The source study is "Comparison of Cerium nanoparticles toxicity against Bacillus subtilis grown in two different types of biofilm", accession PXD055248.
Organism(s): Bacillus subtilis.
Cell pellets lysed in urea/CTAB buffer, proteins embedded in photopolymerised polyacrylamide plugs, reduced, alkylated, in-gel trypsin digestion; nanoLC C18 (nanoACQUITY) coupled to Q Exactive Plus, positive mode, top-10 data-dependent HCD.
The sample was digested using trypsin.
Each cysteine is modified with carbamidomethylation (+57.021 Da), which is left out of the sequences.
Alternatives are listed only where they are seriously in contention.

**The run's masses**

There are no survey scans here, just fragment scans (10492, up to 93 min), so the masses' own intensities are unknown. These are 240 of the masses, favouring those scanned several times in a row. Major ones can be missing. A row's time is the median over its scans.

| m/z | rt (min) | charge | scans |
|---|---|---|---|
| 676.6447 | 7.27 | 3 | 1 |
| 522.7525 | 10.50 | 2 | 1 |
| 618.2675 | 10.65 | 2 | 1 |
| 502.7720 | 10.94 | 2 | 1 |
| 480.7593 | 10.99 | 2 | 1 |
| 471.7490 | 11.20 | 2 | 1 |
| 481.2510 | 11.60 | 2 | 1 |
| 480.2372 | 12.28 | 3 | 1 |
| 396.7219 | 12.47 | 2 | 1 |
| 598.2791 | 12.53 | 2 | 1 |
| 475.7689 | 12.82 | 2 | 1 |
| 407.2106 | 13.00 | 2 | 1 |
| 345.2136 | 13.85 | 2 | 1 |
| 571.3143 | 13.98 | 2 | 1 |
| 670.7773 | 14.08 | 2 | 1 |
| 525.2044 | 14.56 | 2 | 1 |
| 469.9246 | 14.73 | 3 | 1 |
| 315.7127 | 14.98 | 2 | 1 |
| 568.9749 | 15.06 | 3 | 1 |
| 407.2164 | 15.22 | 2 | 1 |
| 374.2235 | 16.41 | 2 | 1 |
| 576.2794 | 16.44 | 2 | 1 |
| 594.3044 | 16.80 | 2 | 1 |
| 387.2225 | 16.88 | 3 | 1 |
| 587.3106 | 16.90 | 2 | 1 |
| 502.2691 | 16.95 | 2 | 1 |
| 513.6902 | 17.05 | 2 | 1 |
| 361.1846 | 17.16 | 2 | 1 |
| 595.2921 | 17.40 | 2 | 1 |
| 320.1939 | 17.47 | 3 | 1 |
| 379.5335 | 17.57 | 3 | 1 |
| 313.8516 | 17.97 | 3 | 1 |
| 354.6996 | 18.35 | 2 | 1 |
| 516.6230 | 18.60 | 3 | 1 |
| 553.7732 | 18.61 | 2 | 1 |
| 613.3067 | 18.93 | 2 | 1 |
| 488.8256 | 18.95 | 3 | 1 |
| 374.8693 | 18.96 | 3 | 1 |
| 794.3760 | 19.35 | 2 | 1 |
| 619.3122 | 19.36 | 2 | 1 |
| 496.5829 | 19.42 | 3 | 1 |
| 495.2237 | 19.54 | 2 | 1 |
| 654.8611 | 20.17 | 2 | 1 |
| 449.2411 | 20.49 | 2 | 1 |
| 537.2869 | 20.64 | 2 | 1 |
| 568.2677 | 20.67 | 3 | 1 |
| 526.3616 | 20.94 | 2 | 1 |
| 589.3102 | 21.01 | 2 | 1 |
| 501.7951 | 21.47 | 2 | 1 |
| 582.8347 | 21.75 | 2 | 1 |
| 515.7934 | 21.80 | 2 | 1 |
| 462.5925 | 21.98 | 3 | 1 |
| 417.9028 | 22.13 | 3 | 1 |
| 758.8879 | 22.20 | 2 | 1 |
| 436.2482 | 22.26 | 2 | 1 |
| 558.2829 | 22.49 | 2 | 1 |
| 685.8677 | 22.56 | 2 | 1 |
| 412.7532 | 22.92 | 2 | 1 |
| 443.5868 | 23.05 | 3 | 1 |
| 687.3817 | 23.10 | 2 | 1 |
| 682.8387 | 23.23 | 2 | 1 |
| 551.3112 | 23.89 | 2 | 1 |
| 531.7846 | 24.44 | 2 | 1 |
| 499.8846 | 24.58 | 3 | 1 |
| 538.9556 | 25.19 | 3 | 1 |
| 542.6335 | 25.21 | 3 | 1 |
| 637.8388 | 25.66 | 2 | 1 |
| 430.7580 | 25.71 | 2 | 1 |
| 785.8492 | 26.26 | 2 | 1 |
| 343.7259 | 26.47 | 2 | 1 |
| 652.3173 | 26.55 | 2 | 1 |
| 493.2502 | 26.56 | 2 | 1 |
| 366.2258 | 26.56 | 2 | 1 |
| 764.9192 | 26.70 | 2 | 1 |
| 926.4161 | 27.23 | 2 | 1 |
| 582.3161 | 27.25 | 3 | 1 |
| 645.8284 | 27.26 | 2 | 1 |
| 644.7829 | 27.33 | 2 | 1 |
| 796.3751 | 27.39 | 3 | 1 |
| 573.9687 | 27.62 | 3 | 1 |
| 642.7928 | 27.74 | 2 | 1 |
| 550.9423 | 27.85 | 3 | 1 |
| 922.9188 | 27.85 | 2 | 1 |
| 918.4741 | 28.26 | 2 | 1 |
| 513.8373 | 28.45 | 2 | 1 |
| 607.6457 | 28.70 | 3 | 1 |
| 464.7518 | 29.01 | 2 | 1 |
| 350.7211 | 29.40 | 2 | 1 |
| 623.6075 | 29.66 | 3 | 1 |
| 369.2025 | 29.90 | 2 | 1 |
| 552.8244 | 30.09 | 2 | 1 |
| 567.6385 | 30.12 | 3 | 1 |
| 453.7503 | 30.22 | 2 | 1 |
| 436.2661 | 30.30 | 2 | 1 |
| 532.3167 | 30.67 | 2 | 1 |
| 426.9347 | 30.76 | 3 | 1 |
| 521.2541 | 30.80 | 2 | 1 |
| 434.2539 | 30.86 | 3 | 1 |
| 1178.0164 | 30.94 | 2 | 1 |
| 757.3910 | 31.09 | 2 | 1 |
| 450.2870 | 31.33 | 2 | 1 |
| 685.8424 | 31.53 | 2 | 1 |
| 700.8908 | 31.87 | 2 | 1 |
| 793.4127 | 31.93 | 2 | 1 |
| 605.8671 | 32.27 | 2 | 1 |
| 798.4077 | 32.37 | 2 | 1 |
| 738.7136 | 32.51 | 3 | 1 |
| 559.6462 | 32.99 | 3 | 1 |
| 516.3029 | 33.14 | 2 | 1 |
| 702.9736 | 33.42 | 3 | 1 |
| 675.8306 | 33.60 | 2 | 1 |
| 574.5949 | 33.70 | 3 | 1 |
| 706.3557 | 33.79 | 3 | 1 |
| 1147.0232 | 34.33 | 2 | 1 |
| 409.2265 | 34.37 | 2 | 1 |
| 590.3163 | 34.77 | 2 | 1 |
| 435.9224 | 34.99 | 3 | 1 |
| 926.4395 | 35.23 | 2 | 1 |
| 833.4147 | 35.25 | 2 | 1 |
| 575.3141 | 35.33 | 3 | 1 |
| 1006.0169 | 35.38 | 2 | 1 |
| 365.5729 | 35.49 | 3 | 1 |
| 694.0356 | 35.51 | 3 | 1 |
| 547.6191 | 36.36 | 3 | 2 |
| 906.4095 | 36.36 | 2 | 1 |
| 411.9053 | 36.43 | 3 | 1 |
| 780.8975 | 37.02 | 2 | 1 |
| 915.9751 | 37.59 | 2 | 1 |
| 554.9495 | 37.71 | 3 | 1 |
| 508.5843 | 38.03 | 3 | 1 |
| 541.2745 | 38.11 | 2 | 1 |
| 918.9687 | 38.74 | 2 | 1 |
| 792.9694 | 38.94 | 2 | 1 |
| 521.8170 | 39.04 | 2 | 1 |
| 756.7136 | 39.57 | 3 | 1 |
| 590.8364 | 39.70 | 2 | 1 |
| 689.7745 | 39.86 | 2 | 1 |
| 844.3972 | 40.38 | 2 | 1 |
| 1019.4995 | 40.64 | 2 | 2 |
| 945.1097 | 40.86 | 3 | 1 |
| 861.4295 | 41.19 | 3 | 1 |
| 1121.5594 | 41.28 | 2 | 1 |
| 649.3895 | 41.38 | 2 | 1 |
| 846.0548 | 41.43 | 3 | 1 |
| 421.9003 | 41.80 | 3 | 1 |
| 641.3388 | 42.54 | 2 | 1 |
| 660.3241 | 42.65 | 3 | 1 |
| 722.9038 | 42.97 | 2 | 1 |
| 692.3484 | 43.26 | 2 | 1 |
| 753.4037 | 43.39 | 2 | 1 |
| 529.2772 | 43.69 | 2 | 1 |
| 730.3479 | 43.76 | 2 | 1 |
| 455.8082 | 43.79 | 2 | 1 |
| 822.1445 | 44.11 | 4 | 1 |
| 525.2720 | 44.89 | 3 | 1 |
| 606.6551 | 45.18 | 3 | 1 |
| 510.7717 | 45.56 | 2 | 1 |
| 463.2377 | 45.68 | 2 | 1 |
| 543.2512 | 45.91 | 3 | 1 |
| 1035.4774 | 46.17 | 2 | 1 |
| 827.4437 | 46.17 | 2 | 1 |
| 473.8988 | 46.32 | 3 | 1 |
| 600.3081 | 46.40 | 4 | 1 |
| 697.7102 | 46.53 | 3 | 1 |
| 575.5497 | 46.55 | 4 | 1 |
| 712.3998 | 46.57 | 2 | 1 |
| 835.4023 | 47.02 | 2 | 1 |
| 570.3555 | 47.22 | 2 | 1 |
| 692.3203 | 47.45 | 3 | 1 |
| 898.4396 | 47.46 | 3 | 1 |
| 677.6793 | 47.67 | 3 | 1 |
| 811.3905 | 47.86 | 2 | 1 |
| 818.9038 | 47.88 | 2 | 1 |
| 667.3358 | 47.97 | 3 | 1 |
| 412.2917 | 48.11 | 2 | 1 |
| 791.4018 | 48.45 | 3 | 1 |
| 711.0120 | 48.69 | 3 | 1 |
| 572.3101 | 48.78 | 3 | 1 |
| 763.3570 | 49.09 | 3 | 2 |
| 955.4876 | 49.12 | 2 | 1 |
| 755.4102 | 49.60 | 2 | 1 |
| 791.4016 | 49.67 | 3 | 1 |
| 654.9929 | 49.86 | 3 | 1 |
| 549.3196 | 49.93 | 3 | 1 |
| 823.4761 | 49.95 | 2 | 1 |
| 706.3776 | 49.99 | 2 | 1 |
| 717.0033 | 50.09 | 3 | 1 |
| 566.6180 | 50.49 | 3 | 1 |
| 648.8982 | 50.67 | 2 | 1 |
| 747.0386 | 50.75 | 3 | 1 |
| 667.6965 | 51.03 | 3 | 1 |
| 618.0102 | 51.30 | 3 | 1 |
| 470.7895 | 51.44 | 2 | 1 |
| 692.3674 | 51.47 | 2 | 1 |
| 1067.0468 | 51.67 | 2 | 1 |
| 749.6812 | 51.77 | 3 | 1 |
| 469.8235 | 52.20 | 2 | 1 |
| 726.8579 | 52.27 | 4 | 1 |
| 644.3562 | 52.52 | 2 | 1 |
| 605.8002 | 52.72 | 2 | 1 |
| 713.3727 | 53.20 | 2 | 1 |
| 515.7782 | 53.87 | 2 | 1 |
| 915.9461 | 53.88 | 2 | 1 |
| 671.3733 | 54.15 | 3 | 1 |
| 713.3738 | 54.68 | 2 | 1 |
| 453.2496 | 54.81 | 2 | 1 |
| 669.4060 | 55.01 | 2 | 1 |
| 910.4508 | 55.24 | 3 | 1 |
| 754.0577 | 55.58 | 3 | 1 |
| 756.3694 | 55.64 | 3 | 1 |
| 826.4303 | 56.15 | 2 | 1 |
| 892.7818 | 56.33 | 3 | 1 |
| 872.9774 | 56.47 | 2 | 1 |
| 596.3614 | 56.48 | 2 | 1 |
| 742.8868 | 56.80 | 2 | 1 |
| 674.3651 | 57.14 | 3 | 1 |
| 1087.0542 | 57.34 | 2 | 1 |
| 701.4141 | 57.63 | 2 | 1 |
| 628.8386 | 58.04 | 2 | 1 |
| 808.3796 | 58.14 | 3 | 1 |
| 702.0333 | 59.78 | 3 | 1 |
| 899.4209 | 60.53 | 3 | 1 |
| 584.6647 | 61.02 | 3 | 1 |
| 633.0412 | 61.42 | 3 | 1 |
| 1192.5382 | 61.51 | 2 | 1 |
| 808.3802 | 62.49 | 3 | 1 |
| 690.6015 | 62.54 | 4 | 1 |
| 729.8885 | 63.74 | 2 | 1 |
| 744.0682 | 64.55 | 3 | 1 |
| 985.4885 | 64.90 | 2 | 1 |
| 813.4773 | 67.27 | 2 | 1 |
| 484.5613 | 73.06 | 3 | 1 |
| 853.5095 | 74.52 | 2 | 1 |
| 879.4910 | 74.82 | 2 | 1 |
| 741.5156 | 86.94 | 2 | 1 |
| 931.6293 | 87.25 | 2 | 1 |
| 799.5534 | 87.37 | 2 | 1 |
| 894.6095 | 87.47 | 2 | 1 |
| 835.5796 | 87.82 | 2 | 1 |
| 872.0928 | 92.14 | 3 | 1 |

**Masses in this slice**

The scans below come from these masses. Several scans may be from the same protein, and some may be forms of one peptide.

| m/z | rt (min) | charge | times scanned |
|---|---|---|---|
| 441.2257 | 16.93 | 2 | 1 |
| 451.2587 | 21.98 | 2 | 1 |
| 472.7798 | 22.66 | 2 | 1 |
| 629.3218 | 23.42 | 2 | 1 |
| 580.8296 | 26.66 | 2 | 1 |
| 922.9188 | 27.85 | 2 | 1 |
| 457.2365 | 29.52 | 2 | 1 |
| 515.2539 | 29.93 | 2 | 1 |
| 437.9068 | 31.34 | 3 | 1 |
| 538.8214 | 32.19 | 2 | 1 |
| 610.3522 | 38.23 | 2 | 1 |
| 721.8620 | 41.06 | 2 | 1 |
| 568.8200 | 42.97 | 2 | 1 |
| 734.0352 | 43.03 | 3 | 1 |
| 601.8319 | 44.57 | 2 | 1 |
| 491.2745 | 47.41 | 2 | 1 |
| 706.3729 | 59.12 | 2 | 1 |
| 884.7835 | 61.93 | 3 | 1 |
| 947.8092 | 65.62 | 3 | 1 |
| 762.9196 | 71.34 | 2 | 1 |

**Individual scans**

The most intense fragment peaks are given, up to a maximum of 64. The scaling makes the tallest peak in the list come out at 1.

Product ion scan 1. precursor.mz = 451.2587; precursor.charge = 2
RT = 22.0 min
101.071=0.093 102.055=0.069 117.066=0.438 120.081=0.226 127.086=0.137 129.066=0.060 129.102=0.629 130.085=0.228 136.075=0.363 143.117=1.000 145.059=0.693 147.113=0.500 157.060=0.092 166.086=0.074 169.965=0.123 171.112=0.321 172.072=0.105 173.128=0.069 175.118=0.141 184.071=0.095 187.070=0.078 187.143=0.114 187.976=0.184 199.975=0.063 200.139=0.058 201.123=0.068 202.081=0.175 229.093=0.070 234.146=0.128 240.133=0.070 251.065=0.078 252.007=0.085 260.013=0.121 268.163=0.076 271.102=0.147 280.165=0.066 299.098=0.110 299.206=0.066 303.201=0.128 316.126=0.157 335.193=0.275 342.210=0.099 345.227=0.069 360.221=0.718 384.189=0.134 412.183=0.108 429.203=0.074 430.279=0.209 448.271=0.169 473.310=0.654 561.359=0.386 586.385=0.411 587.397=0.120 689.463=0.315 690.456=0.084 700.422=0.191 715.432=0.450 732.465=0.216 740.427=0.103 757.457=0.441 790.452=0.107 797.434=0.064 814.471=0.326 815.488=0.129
First choice: SGGNLLGGVK, probability 0.99
Source protein: Aryl-phospho-beta-D-glucosidase BglH (bglH, P40740)
Assignments:
a2: 117.066
y1-H2O: 129.102
y1-NH3: 130.085
int(LG-CO): 143.117
b2: 145.059
y1: 147.113
int(LG): 171.112
int(GN): 172.072
b3-H2O: 184.071
b3: 202.081
int(GGN): 229.093
b4-NH3: 299.098
y3: 303.201
b4: 316.126
y7-NH3²⁺: 342.210
y4: 360.221
b5-NH3: 412.183
b5: 429.203
y5: 473.310
y6: 586.385
y7: 700.422
y8-NH3: 740.427
y8: 757.457
y9-NH3: 797.434
y9: 814.471

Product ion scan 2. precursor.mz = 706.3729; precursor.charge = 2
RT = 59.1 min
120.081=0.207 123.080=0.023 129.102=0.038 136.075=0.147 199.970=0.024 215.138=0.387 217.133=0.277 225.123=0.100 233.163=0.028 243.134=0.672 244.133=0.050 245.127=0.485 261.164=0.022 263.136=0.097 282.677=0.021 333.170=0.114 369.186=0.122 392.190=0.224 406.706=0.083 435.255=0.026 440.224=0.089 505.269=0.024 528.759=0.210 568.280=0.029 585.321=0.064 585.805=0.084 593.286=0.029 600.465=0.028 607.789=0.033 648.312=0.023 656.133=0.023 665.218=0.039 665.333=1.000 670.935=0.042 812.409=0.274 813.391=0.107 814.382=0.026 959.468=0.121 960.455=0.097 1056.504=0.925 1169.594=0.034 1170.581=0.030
First choice: unknown

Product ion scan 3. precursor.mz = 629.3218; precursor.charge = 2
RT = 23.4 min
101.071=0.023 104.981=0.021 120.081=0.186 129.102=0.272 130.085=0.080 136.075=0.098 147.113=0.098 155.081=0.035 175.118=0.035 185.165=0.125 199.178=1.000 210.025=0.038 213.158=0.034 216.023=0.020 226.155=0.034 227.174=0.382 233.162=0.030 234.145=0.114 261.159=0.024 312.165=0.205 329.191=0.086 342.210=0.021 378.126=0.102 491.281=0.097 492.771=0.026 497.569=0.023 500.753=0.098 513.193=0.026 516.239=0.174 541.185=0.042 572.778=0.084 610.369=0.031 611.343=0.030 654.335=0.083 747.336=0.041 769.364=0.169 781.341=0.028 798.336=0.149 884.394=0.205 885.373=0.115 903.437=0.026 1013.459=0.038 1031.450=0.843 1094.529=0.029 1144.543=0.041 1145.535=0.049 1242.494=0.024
First choice: IIFDDYKESK, probability 0.99
Source protein: Immunity protein WapI (wapI, Q07836)
Assignments:
immonium F: 120.081
y1-H2O: 129.102
y1-NH3: 130.085
immonium Y: 136.075
y1: 147.113
a2: 199.178
b2: 227.174
int(IF-CO): 233.162
y2: 234.145
int(IF): 261.159
int(FDD): 378.126
y4: 491.281
y8²⁺: 516.239
y9²⁺: 572.778
y5: 654.335
y6: 769.364
y7: 884.394
y8-H2O: 1013.459
y8: 1031.450
y9: 1144.543

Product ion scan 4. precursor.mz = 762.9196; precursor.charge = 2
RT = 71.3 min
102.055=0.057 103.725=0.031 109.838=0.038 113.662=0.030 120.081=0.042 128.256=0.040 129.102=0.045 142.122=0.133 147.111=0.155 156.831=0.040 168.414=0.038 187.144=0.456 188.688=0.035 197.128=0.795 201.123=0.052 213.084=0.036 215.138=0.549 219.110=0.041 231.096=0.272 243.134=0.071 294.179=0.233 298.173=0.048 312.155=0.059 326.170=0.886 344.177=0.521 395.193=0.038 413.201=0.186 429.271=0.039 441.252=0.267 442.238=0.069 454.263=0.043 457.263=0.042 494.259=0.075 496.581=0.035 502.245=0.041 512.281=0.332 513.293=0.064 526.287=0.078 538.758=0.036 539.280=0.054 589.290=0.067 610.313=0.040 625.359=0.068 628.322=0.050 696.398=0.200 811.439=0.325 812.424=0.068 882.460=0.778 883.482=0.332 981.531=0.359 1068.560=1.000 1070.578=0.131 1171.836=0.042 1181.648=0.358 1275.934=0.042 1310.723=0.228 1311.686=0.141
First choice: ITELSVADALAFFK, probability 0.99
Source protein: UvrABC system protein A (uvrA, O34863)
Assignments:
immonium E: 102.055
immonium F: 120.081
y1-H2O: 129.102
y1: 147.111
a2: 187.144
b2-H2O: 197.128
int(LS): 201.123
int(TE-H2O): 213.084
b2: 215.138
int(AF): 219.110
int(TE): 231.096
int(EL): 243.134
y2: 294.179
b3-H2O: 326.170
b3: 344.177
y3: 441.252
b4: 457.263
y4: 512.281
b5-H2O: 526.287
y5: 625.359
y6: 696.398
y7: 811.439
y8: 882.460
y9: 981.531
y10: 1068.560
y11: 1181.648

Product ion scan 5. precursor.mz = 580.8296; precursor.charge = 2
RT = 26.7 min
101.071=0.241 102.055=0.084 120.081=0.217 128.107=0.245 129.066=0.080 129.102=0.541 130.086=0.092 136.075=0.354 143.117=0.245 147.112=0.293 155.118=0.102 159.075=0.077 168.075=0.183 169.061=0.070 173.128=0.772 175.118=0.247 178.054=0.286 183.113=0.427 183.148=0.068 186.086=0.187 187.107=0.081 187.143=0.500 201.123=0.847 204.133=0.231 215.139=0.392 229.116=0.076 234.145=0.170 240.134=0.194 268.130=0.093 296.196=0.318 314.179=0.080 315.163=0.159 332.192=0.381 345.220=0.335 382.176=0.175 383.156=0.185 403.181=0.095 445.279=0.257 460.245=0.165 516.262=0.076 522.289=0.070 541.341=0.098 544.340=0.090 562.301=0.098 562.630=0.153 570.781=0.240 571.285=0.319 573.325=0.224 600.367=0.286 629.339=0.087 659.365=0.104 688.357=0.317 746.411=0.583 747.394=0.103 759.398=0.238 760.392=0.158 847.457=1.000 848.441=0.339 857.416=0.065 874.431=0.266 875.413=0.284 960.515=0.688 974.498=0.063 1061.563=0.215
First choice: VTLTSDVIQGK, probability 0.99
Source protein: Putative efflux system component YknX (yknX, O31710)
Assignments:
immonium Q: 101.071
y1-H2O: 129.102
y1-NH3: 130.086
y1: 147.112
a2: 173.128
b2-H2O: 183.113
y2-NH3: 187.107
b2: 201.123
y2: 204.133
b3-H2O: 296.196
y3-H2O: 314.179
y3-NH3: 315.163
y3: 332.192
int(TSDV): 403.181
y4: 445.279
y10-H2O²⁺: 522.289
y5: 544.340
y6: 659.365
y7: 746.411
y8: 847.457
y10: 1061.563

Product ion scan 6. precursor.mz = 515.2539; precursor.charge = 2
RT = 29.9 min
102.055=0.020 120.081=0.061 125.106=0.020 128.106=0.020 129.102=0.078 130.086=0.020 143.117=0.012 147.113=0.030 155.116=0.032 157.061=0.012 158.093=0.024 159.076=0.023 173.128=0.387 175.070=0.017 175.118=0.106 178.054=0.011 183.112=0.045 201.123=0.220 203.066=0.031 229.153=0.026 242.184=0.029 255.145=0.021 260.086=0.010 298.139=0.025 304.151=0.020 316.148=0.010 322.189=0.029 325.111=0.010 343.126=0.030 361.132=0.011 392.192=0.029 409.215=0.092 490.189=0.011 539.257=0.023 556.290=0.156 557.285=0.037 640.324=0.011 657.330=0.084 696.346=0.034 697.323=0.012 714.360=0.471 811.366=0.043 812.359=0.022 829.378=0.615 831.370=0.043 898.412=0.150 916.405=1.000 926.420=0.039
First choice: ISDGTFSFR, probability 0.99
Source protein: Aldose 1-epimerase (galM, P39840)
Assignments:
immonium F: 120.081
y1-NH3: 158.093
int(GT): 159.076
a2: 173.128
int(SD-CO): 175.070
y1: 175.118
b2-H2O: 183.112
b2: 201.123
int(SD): 203.066
int(SDG): 260.086
b3-H2O: 298.139
b3: 316.148
y2: 322.189
int(SDGT): 361.132
y3-NH3: 392.192
y3: 409.215
y4-NH3: 539.257
y4: 556.290
y5: 657.330
y6-H2O: 696.346
y6-NH3: 697.323
y6: 714.360
y7-H2O: 811.366
y7-NH3: 812.359
y7: 829.378
y8-H2O: 898.412
y8: 916.405

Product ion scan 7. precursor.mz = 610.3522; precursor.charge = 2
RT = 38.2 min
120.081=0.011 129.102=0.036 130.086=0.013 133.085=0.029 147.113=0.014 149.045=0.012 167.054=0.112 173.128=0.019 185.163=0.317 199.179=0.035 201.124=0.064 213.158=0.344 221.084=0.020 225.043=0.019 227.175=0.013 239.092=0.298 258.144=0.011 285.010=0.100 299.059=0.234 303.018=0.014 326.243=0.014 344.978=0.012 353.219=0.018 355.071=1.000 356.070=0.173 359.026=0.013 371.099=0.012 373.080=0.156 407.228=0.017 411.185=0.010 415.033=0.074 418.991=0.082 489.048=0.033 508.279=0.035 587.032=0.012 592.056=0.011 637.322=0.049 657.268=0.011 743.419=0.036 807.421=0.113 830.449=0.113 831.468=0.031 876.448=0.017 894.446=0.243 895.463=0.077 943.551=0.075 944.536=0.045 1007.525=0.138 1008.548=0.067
First choice: VLISGIETM[+15.9949]IK, probability 0.99
Source protein: Immunity protein WapI (wapI, Q07836)
Assignments:
y1-H2O: 129.102
y1-NH3: 130.086
y1: 147.113
a2: 185.163
b2: 213.158
int(ISG): 258.144
b3: 326.243
y3: 407.228
y4: 508.279
y5: 637.322
y7: 807.421
y8-H2O: 876.448
y8: 894.446
y9: 1007.525

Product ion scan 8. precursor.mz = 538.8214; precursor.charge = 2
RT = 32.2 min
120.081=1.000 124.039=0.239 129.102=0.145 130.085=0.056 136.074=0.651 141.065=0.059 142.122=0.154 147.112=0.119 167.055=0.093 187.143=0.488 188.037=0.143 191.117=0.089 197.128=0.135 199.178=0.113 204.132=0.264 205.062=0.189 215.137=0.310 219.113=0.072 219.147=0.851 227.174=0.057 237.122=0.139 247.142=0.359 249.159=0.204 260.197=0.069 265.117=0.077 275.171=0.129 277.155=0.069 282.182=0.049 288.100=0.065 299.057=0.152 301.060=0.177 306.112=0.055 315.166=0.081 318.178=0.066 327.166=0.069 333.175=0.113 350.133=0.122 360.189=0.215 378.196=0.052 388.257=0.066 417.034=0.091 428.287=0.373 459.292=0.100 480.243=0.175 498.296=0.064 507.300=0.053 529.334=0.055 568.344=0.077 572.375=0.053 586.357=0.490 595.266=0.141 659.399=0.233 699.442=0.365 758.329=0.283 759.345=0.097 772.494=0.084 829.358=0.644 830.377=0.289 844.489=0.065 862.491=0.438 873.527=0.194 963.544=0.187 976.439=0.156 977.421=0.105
First choice: ITYLGTPAIK, probability 0.99
Source protein: Aldose 1-epimerase (galM, P39840)
Assignments:
y1-H2O: 129.102
y1-NH3: 130.085
immonium Y: 136.074
y1: 147.112
a2: 187.143
b2-H2O: 197.128
b2: 215.137
y2: 260.197
int(PAI): 282.182
int(GTPA): 327.166
b3-H2O: 360.189
b3: 378.196
y4: 428.287
y5: 529.334
y6-H2O: 568.344
y6: 586.357
y7: 699.442
y8-H2O: 844.489
y8: 862.491
y9: 963.544
Another precursor seems to contribute: VFAYDFEGK [z=2] - y2 204.132, b2 247.142, b3 318.178, y3 333.175, y4 480.243, y6 758.329, y8 976.439

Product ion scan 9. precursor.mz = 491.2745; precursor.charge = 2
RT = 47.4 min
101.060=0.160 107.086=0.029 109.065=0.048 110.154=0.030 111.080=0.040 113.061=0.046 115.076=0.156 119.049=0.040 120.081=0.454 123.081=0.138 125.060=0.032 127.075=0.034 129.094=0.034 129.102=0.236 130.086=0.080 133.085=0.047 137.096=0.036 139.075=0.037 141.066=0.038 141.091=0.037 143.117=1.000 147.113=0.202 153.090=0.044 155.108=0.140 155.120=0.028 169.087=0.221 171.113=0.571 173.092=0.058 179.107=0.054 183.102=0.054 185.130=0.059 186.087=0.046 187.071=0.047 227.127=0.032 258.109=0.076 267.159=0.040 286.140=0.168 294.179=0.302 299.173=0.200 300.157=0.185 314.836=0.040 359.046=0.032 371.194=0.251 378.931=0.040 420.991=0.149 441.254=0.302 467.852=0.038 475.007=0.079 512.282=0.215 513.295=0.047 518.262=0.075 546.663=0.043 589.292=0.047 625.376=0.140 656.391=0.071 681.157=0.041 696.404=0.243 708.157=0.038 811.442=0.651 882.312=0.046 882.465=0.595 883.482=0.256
Relative to scan 4, the neutral mass is about 543.29 Da lighter. Recurring here: scan 4's y1, y2, y3, y4, y6, y7 and y8.
First choice: VADALAFFK, probability 0.99
Source protein: UvrABC system protein A (uvrA, O34863)
Assignments:
immonium F: 120.081
y1-H2O: 129.102
y1-NH3: 130.086
a2: 143.117
y1: 147.113
b2: 171.113
int(AL): 185.130
int(AD): 187.071
int(ADA): 258.109
b3: 286.140
y2: 294.179
int(DAL): 300.157
int(ADAL): 371.194
y3: 441.254
y4: 512.282
y5: 625.376
y6: 696.404
y7: 811.442
y8: 882.465

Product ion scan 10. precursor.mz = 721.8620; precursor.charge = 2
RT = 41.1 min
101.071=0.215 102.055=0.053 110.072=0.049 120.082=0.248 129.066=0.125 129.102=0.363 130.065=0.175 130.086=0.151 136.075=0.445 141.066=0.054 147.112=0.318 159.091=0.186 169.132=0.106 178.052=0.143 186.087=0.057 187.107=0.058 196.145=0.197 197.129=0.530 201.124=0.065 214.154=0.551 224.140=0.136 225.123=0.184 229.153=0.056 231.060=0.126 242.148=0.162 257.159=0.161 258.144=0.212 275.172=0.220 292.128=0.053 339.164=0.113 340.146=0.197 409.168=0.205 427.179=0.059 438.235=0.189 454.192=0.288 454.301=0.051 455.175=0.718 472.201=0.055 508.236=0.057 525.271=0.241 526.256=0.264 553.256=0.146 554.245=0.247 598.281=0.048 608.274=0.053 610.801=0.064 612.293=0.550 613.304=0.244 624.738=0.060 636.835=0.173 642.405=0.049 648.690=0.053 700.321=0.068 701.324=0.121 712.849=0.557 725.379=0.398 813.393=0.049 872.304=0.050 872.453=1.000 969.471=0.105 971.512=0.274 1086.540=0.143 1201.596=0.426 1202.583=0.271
First choice: QLDDVFLSSYQK, probability 0.99
Source protein: Aldose 1-epimerase (galM, P39840)
Assignments:
a1: 101.071
immonium F: 120.082
y1-H2O: 129.102
y1-NH3: 130.086
immonium Y: 136.075
y1: 147.112
int(LS): 201.124
a2: 214.154
b2-H2O: 224.140
b2-NH3: 225.123
int(DD): 231.060
b2: 242.148
y2-H2O: 257.159
y2-NH3: 258.144
y2: 275.172
int(YQ): 292.128
b3-H2O: 339.164
b3-NH3: 340.146
y3: 438.235
b4-H2O: 454.192
b4-NH3: 455.175
b4: 472.201
y4-NH3: 508.236
y4: 525.271
b5-H2O: 553.256
b5-NH3: 554.245
y5: 612.293
b6-H2O: 700.321
b6-NH3: 701.324
prec-H2O²⁺: 712.849
y6: 725.379
y7: 872.453
y8: 971.512
y9: 1086.540

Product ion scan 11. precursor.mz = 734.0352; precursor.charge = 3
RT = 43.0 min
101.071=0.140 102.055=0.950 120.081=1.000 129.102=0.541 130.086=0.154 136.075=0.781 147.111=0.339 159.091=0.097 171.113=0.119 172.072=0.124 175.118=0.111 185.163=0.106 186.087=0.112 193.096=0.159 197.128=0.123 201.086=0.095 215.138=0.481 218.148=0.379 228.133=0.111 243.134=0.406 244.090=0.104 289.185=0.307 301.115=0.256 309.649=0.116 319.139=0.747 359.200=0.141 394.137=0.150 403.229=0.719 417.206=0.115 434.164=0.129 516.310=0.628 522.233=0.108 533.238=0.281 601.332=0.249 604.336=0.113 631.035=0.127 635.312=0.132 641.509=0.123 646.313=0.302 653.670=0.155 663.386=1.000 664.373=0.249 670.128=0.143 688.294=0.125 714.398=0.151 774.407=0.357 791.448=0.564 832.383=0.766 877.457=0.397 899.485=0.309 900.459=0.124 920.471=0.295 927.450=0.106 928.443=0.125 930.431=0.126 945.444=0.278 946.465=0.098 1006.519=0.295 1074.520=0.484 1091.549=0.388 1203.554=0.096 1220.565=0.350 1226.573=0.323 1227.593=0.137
First choice: not identified

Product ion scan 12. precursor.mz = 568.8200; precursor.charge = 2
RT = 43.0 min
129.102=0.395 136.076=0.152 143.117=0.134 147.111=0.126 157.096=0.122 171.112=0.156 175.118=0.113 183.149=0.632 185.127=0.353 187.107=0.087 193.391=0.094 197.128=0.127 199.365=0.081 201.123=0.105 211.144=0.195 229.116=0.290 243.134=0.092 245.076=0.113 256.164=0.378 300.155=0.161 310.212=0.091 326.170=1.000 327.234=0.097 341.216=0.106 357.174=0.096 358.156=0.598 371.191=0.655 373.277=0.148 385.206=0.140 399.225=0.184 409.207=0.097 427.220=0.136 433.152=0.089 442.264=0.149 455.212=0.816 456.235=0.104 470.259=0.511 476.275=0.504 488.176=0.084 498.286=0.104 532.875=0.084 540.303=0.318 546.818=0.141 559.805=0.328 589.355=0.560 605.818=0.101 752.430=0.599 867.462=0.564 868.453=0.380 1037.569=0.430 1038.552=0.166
First choice: VGLDYLTLSR, probability 0.99
Source protein: UvrABC system protein A (uvrA, O34863)
Assignments:
a2: 129.102
immonium Y: 136.076
b2: 157.096
y1: 175.118
b4: 385.206
y4: 476.275
prec-H2O²⁺: 559.805
y5: 589.355
y6: 752.430
y7: 867.462
y9: 1037.569

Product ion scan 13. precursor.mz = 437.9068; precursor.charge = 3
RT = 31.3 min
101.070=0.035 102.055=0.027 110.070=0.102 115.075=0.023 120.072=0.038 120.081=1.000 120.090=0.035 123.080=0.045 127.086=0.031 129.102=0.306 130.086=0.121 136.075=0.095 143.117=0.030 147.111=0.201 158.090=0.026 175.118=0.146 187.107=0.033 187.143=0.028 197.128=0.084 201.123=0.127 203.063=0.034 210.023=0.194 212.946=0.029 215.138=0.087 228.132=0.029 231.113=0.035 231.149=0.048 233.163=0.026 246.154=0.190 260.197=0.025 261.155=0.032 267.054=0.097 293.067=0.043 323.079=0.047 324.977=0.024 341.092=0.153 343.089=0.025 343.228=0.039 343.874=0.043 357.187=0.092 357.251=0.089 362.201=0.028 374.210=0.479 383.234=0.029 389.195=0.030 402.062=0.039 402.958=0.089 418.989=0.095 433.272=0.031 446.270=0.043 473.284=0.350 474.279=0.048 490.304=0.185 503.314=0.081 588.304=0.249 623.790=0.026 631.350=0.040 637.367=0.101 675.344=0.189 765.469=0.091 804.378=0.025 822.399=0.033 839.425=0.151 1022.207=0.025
First choice: KTLFFSDVQAR, probability 0.99
Source protein: Aryl-phospho-beta-D-glucosidase BglH (bglH, P40740)
Assignments:
immonium Q: 101.070
immonium F: 120.081
y1-NH3: 158.090
y1: 175.118
int(TL-CO): 187.143
int(TL-H2O): 197.128
int(SD): 203.063
int(TL): 215.138
int(VQ): 228.132
y2: 246.154
b3: 343.228
y3-NH3: 357.187
y3: 374.210
y4: 473.284
b4: 490.304
y5: 588.304
b5: 637.367
y6: 675.344
y7: 822.399
b7: 839.425

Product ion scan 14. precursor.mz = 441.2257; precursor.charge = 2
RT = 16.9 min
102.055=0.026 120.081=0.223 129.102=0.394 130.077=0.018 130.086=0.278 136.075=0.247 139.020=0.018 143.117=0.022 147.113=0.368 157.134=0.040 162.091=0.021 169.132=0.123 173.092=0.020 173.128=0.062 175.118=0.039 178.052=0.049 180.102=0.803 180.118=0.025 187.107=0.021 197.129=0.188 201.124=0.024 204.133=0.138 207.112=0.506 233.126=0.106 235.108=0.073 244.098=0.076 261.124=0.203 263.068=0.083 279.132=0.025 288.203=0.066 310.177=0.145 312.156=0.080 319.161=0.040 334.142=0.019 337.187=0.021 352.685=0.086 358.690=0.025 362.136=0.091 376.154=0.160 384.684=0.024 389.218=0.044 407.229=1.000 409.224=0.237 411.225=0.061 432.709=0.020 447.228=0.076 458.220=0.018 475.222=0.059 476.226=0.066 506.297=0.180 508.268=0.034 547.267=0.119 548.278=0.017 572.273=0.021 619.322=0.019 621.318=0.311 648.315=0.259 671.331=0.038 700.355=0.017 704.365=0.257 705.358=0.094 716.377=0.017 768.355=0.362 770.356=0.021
First choice: LM[+15.9949]DVPYK, probability 0.99
Source protein: Aldose 1-epimerase (galM, P39840)
Assignments:
y1-H2O: 129.102
y1-NH3: 130.086
immonium Y: 136.075
y1: 147.113
b2-CH4SO: 197.129
b2: 261.124
int(M[+15.9949]D): 263.068
y2: 310.177
b3-CH4SO: 312.156
y6-CH4SO²⁺: 352.685
int(M[+15.9949]DV): 362.136
b3: 376.154
y6²⁺: 384.684
y3-H2O: 389.218
y3: 407.229
prec-CH4SO²⁺: 409.224
b4-CH4SO: 411.225
prec-NH3²⁺: 432.709
a4: 447.228
b4: 475.222
y4: 506.297
b5: 572.273
y6-CH4SO: 704.365
y6: 768.355

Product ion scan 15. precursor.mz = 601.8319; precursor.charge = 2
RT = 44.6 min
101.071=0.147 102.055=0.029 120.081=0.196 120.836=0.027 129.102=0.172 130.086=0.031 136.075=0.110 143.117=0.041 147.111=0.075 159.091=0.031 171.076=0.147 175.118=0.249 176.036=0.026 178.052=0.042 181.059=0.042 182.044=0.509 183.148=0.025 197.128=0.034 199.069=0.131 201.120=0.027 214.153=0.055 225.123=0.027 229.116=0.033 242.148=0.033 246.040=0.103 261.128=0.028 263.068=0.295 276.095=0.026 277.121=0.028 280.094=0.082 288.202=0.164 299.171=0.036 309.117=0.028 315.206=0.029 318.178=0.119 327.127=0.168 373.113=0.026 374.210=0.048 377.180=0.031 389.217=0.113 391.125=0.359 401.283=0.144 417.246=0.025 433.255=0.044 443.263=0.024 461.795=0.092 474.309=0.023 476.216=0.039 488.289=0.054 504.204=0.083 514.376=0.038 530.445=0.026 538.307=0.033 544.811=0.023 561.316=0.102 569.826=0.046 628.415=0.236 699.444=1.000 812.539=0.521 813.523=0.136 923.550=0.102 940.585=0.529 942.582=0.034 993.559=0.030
First choice: DM[+15.9949]QIANLILR, probability 0.99
Source protein: UvrABC system protein A (uvrA, O34863)
Assignments:
immonium Q: 101.071
y1: 175.118
b2-CH4SO: 199.069
int(QI-CO): 214.153
int(QI): 242.148
b2: 263.068
y2: 288.202
int(IAN): 299.171
b3-CH4SO: 327.127
b3-H2O: 373.113
b3: 391.125
y3: 401.283
a4: 476.216
b4: 504.204
y4: 514.376
prec-CH4SO²⁺: 569.826
y5: 628.415
y6: 699.444
y7: 812.539
y8-NH3: 923.550
y8: 940.585

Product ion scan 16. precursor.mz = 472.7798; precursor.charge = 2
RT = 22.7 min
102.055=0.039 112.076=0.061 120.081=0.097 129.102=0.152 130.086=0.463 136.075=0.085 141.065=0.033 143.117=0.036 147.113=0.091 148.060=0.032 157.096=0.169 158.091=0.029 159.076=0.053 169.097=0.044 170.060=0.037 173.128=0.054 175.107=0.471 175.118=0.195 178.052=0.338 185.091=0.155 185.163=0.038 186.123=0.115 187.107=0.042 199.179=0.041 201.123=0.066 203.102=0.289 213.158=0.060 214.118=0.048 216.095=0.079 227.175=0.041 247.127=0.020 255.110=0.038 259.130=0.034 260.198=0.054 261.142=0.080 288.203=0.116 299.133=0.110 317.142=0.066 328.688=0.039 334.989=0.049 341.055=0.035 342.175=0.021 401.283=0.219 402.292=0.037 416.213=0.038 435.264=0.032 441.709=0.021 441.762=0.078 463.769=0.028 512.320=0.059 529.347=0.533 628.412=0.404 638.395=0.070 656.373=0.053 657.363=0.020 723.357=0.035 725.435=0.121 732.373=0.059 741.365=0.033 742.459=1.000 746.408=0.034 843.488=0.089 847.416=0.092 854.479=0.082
First choice: TTNVQLLR, probability 0.99
Source protein: Aldose 1-epimerase (galM, P39840)
Assignments:
y1-NH3: 158.091
a2: 175.107
y1: 175.118
b2-H2O: 185.091
int(NV-CO): 186.123
int(LL-CO): 199.179
b2: 203.102
int(NV): 214.118
int(TN): 216.095
int(LL): 227.175
y2: 288.203
b3-H2O: 299.133
b3: 317.142
int(NVQ): 342.175
y3: 401.283
b4: 416.213
prec-H2O²⁺: 463.769
y4-NH3: 512.320
y4: 529.347
y5: 628.412
b6: 657.363
y6-NH3: 725.435
y6: 742.459
y7: 843.488

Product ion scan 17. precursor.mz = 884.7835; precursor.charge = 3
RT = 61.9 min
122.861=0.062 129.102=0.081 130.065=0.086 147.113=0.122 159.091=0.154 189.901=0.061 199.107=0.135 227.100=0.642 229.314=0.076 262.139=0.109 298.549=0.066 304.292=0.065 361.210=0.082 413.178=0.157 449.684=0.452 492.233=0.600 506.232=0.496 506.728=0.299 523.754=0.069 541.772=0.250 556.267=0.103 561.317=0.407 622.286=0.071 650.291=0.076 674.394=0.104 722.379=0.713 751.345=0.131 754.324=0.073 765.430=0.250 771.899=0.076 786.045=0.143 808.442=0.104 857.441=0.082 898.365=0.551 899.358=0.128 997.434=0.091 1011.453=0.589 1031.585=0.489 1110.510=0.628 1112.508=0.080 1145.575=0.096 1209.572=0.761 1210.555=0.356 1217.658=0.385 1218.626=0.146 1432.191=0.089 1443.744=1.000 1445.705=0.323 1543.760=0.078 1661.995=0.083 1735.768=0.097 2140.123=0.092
First choice: AGNEHLEM[+15.9949]IVVPEWGSNVISLVDK, probability 0.99
Source protein: Aldose 1-epimerase (galM, P39840)
Assignments:
y1-H2O: 129.102
y1: 147.113
immonium W: 159.091
int(PE-CO): 199.107
int(PE): 227.100
y2: 262.139
y3: 361.210
int(PEW): 413.178
b8²⁺: 449.684
b9²⁺: 506.232
y5: 561.317
b6: 622.286
y13²⁺: 722.379
b7: 751.345
y14²⁺: 771.899
b8: 898.365
b9: 1011.453
y10: 1031.585
b10: 1110.510
b11: 1209.572
y11: 1217.658
y13: 1443.744

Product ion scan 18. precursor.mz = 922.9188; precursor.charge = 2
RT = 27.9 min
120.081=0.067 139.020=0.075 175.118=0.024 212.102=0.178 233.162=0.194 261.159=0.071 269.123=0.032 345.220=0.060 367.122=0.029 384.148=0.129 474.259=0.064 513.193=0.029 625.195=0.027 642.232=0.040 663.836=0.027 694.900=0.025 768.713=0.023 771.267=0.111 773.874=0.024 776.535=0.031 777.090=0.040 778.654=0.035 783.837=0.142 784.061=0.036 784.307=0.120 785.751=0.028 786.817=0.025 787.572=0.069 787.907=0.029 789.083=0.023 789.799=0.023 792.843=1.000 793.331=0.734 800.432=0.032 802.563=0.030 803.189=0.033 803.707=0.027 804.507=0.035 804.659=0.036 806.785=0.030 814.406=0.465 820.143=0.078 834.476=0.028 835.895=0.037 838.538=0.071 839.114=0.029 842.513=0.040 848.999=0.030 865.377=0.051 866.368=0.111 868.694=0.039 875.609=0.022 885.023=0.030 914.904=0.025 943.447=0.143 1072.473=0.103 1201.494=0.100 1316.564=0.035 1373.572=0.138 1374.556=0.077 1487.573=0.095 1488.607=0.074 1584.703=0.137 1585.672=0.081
First choice: IFPNGDEEEPNEEGLR, probability 0.99
Source protein: Aryl-phospho-beta-D-glucosidase BglH (bglH, P40740)
Assignments:
immonium F: 120.081
y1: 175.118
int(PN): 212.102
a2: 233.162
b2: 261.159
int(PNG): 269.123
y3: 345.220
int(PNGD): 384.148
y4: 474.259
int(PNGDE): 513.193
int(PNGDEE): 642.232
y14-H2O²⁺: 783.837
y14²⁺: 792.843
y7: 814.406
y15²⁺: 866.368
y8: 943.447
y9: 1072.473
y11: 1316.564
y12: 1373.572
y14: 1584.703

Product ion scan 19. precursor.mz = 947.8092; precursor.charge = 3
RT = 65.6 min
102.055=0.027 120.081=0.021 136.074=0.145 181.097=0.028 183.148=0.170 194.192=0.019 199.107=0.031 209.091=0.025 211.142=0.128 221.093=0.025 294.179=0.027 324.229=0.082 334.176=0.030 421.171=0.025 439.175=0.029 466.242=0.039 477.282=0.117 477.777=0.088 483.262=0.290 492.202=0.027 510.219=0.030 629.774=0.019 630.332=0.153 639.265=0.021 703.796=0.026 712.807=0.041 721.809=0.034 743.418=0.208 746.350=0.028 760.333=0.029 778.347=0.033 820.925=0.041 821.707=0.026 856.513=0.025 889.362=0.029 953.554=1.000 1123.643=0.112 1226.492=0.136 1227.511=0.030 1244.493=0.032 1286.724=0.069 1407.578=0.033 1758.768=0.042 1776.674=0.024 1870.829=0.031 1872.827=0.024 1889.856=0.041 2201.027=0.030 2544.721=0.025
First choice: EPETAESFHDTPTLYGIPILFPPNR, probability 0.90
Source protein: Aldose 1-epimerase (galM, P39840)
Assignments:
a1: 102.055
immonium F: 120.081
immonium Y: 136.074
int(IP-CO): 183.148
a2: 199.107
b2-H2O: 209.091
int(IP): 211.142
int(YG): 221.093
int(IPI): 324.229
int(LYG): 334.176
b4-H2O: 439.175
y4-NH3: 466.242
y8²⁺: 477.282
y4: 483.262
b5-H2O: 510.219
y5: 630.332
b6-H2O: 639.265
b13-H2O²⁺: 712.807
b13²⁺: 721.809
y6: 743.418
b14²⁺: 778.347
y7: 856.513
y8: 953.554
y10: 1123.643
b11-H2O: 1226.492
b11: 1244.493
y11: 1286.724
b17-H2O: 1870.829

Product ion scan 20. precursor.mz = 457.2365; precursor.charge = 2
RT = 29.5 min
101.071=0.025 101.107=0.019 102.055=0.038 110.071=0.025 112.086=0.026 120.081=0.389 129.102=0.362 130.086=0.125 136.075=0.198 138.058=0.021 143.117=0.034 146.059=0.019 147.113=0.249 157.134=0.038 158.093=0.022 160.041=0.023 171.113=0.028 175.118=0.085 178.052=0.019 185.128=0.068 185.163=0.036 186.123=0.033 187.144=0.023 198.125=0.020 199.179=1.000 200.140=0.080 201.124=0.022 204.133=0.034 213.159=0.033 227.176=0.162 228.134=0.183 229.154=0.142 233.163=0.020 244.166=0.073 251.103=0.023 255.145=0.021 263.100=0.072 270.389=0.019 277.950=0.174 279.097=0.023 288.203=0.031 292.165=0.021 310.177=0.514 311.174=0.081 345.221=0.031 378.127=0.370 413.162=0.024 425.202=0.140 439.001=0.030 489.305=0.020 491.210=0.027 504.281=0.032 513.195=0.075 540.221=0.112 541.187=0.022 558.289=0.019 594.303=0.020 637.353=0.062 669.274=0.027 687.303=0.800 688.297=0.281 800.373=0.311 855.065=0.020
Relative to scan 3, the neutral mass is about 344.17 Da lighter. Shared peaks include scan 3's b2 and y1. Shifted by that mass: that scan's y6 to 425.202 (y3 here), y7 to 540.221 (y4 here), y9 to 800.373 (y6 here).
First choice: IIFDDYK, probability 0.99
Source protein: Immunity protein WapI (wapI, Q07836)
Assignments:
immonium K: 101.107
immonium F: 120.081
y1-H2O: 129.102
y1-NH3: 130.086
immonium Y: 136.075
y1: 147.113
a2: 199.179
b2: 227.176
int(DY-CO): 251.103
int(FD): 263.100
int(DY): 279.097
y2-H2O: 292.165
y2: 310.177
int(FDD): 378.127
y3: 425.202
int(IFDD): 491.210
y4: 540.221
y5: 687.303
y6: 800.373

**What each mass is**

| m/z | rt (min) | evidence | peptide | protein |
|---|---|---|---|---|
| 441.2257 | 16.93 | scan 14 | LM[+15.9949]DVPYK | galM |
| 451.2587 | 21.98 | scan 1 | SGGNLLGGVK | bglH |
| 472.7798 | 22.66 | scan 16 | TTNVQLLR | galM |
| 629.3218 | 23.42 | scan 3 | IIFDDYKESK | wapI |
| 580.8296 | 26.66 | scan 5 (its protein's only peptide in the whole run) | VTLTSDVIQGK | yknX (rests on one peptide) |
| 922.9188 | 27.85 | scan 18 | IFPNGDEEEPNEEGLR | bglH |
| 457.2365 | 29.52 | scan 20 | IIFDDYK | wapI |
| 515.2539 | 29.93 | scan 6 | ISDGTFSFR | galM |
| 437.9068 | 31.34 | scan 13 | KTLFFSDVQAR | bglH |
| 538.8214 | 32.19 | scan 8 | ITYLGTPAIK | galM |
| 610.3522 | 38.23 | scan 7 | VLISGIETM[+15.9949]IK | wapI |
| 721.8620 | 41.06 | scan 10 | QLDDVFLSSYQK | galM |
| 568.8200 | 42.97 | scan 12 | VGLDYLTLSR | uvrA |
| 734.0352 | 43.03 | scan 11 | unassigned | - |
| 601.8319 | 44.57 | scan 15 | DM[+15.9949]QIANLILR | uvrA |
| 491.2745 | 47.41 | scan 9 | VADALAFFK | uvrA |
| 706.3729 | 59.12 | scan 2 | unassigned | - |
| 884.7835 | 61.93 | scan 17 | AGNEHLEM[+15.9949]IVVPEWGSNVISLVDK | galM |
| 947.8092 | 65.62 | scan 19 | EPETAESFHDTPTLYGIPILFPPNR | galM |
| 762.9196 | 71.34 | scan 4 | ITELSVADALAFFK | uvrA |

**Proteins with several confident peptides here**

- Scans 1, 13 and 18: 3 peptides of Aryl-phospho-beta-D-glucosidase BglH (bglH, P40740). These scans cover residues 92-107, 256-266 and 322-331 of its 469 residues.
- Scans 3, 7 and 20: 3 peptides of Immunity protein WapI (wapI, Q07836). These scans cover residues 55-65 and 97-106 of its 142 residues.
- Scans 4, 9, 12 and 15: 4 peptides of UvrABC system protein A (uvrA, O34863). These scans cover residues 431-444, 452-461 and 473-482 of its 957 residues.
- Scans 6, 8, 10, 14, 16, 17 and 19: 7 peptides of Aldose 1-epimerase (galM, P39840). These scans cover residues 8-83, 209-215 and 228-239 of its 325 residues.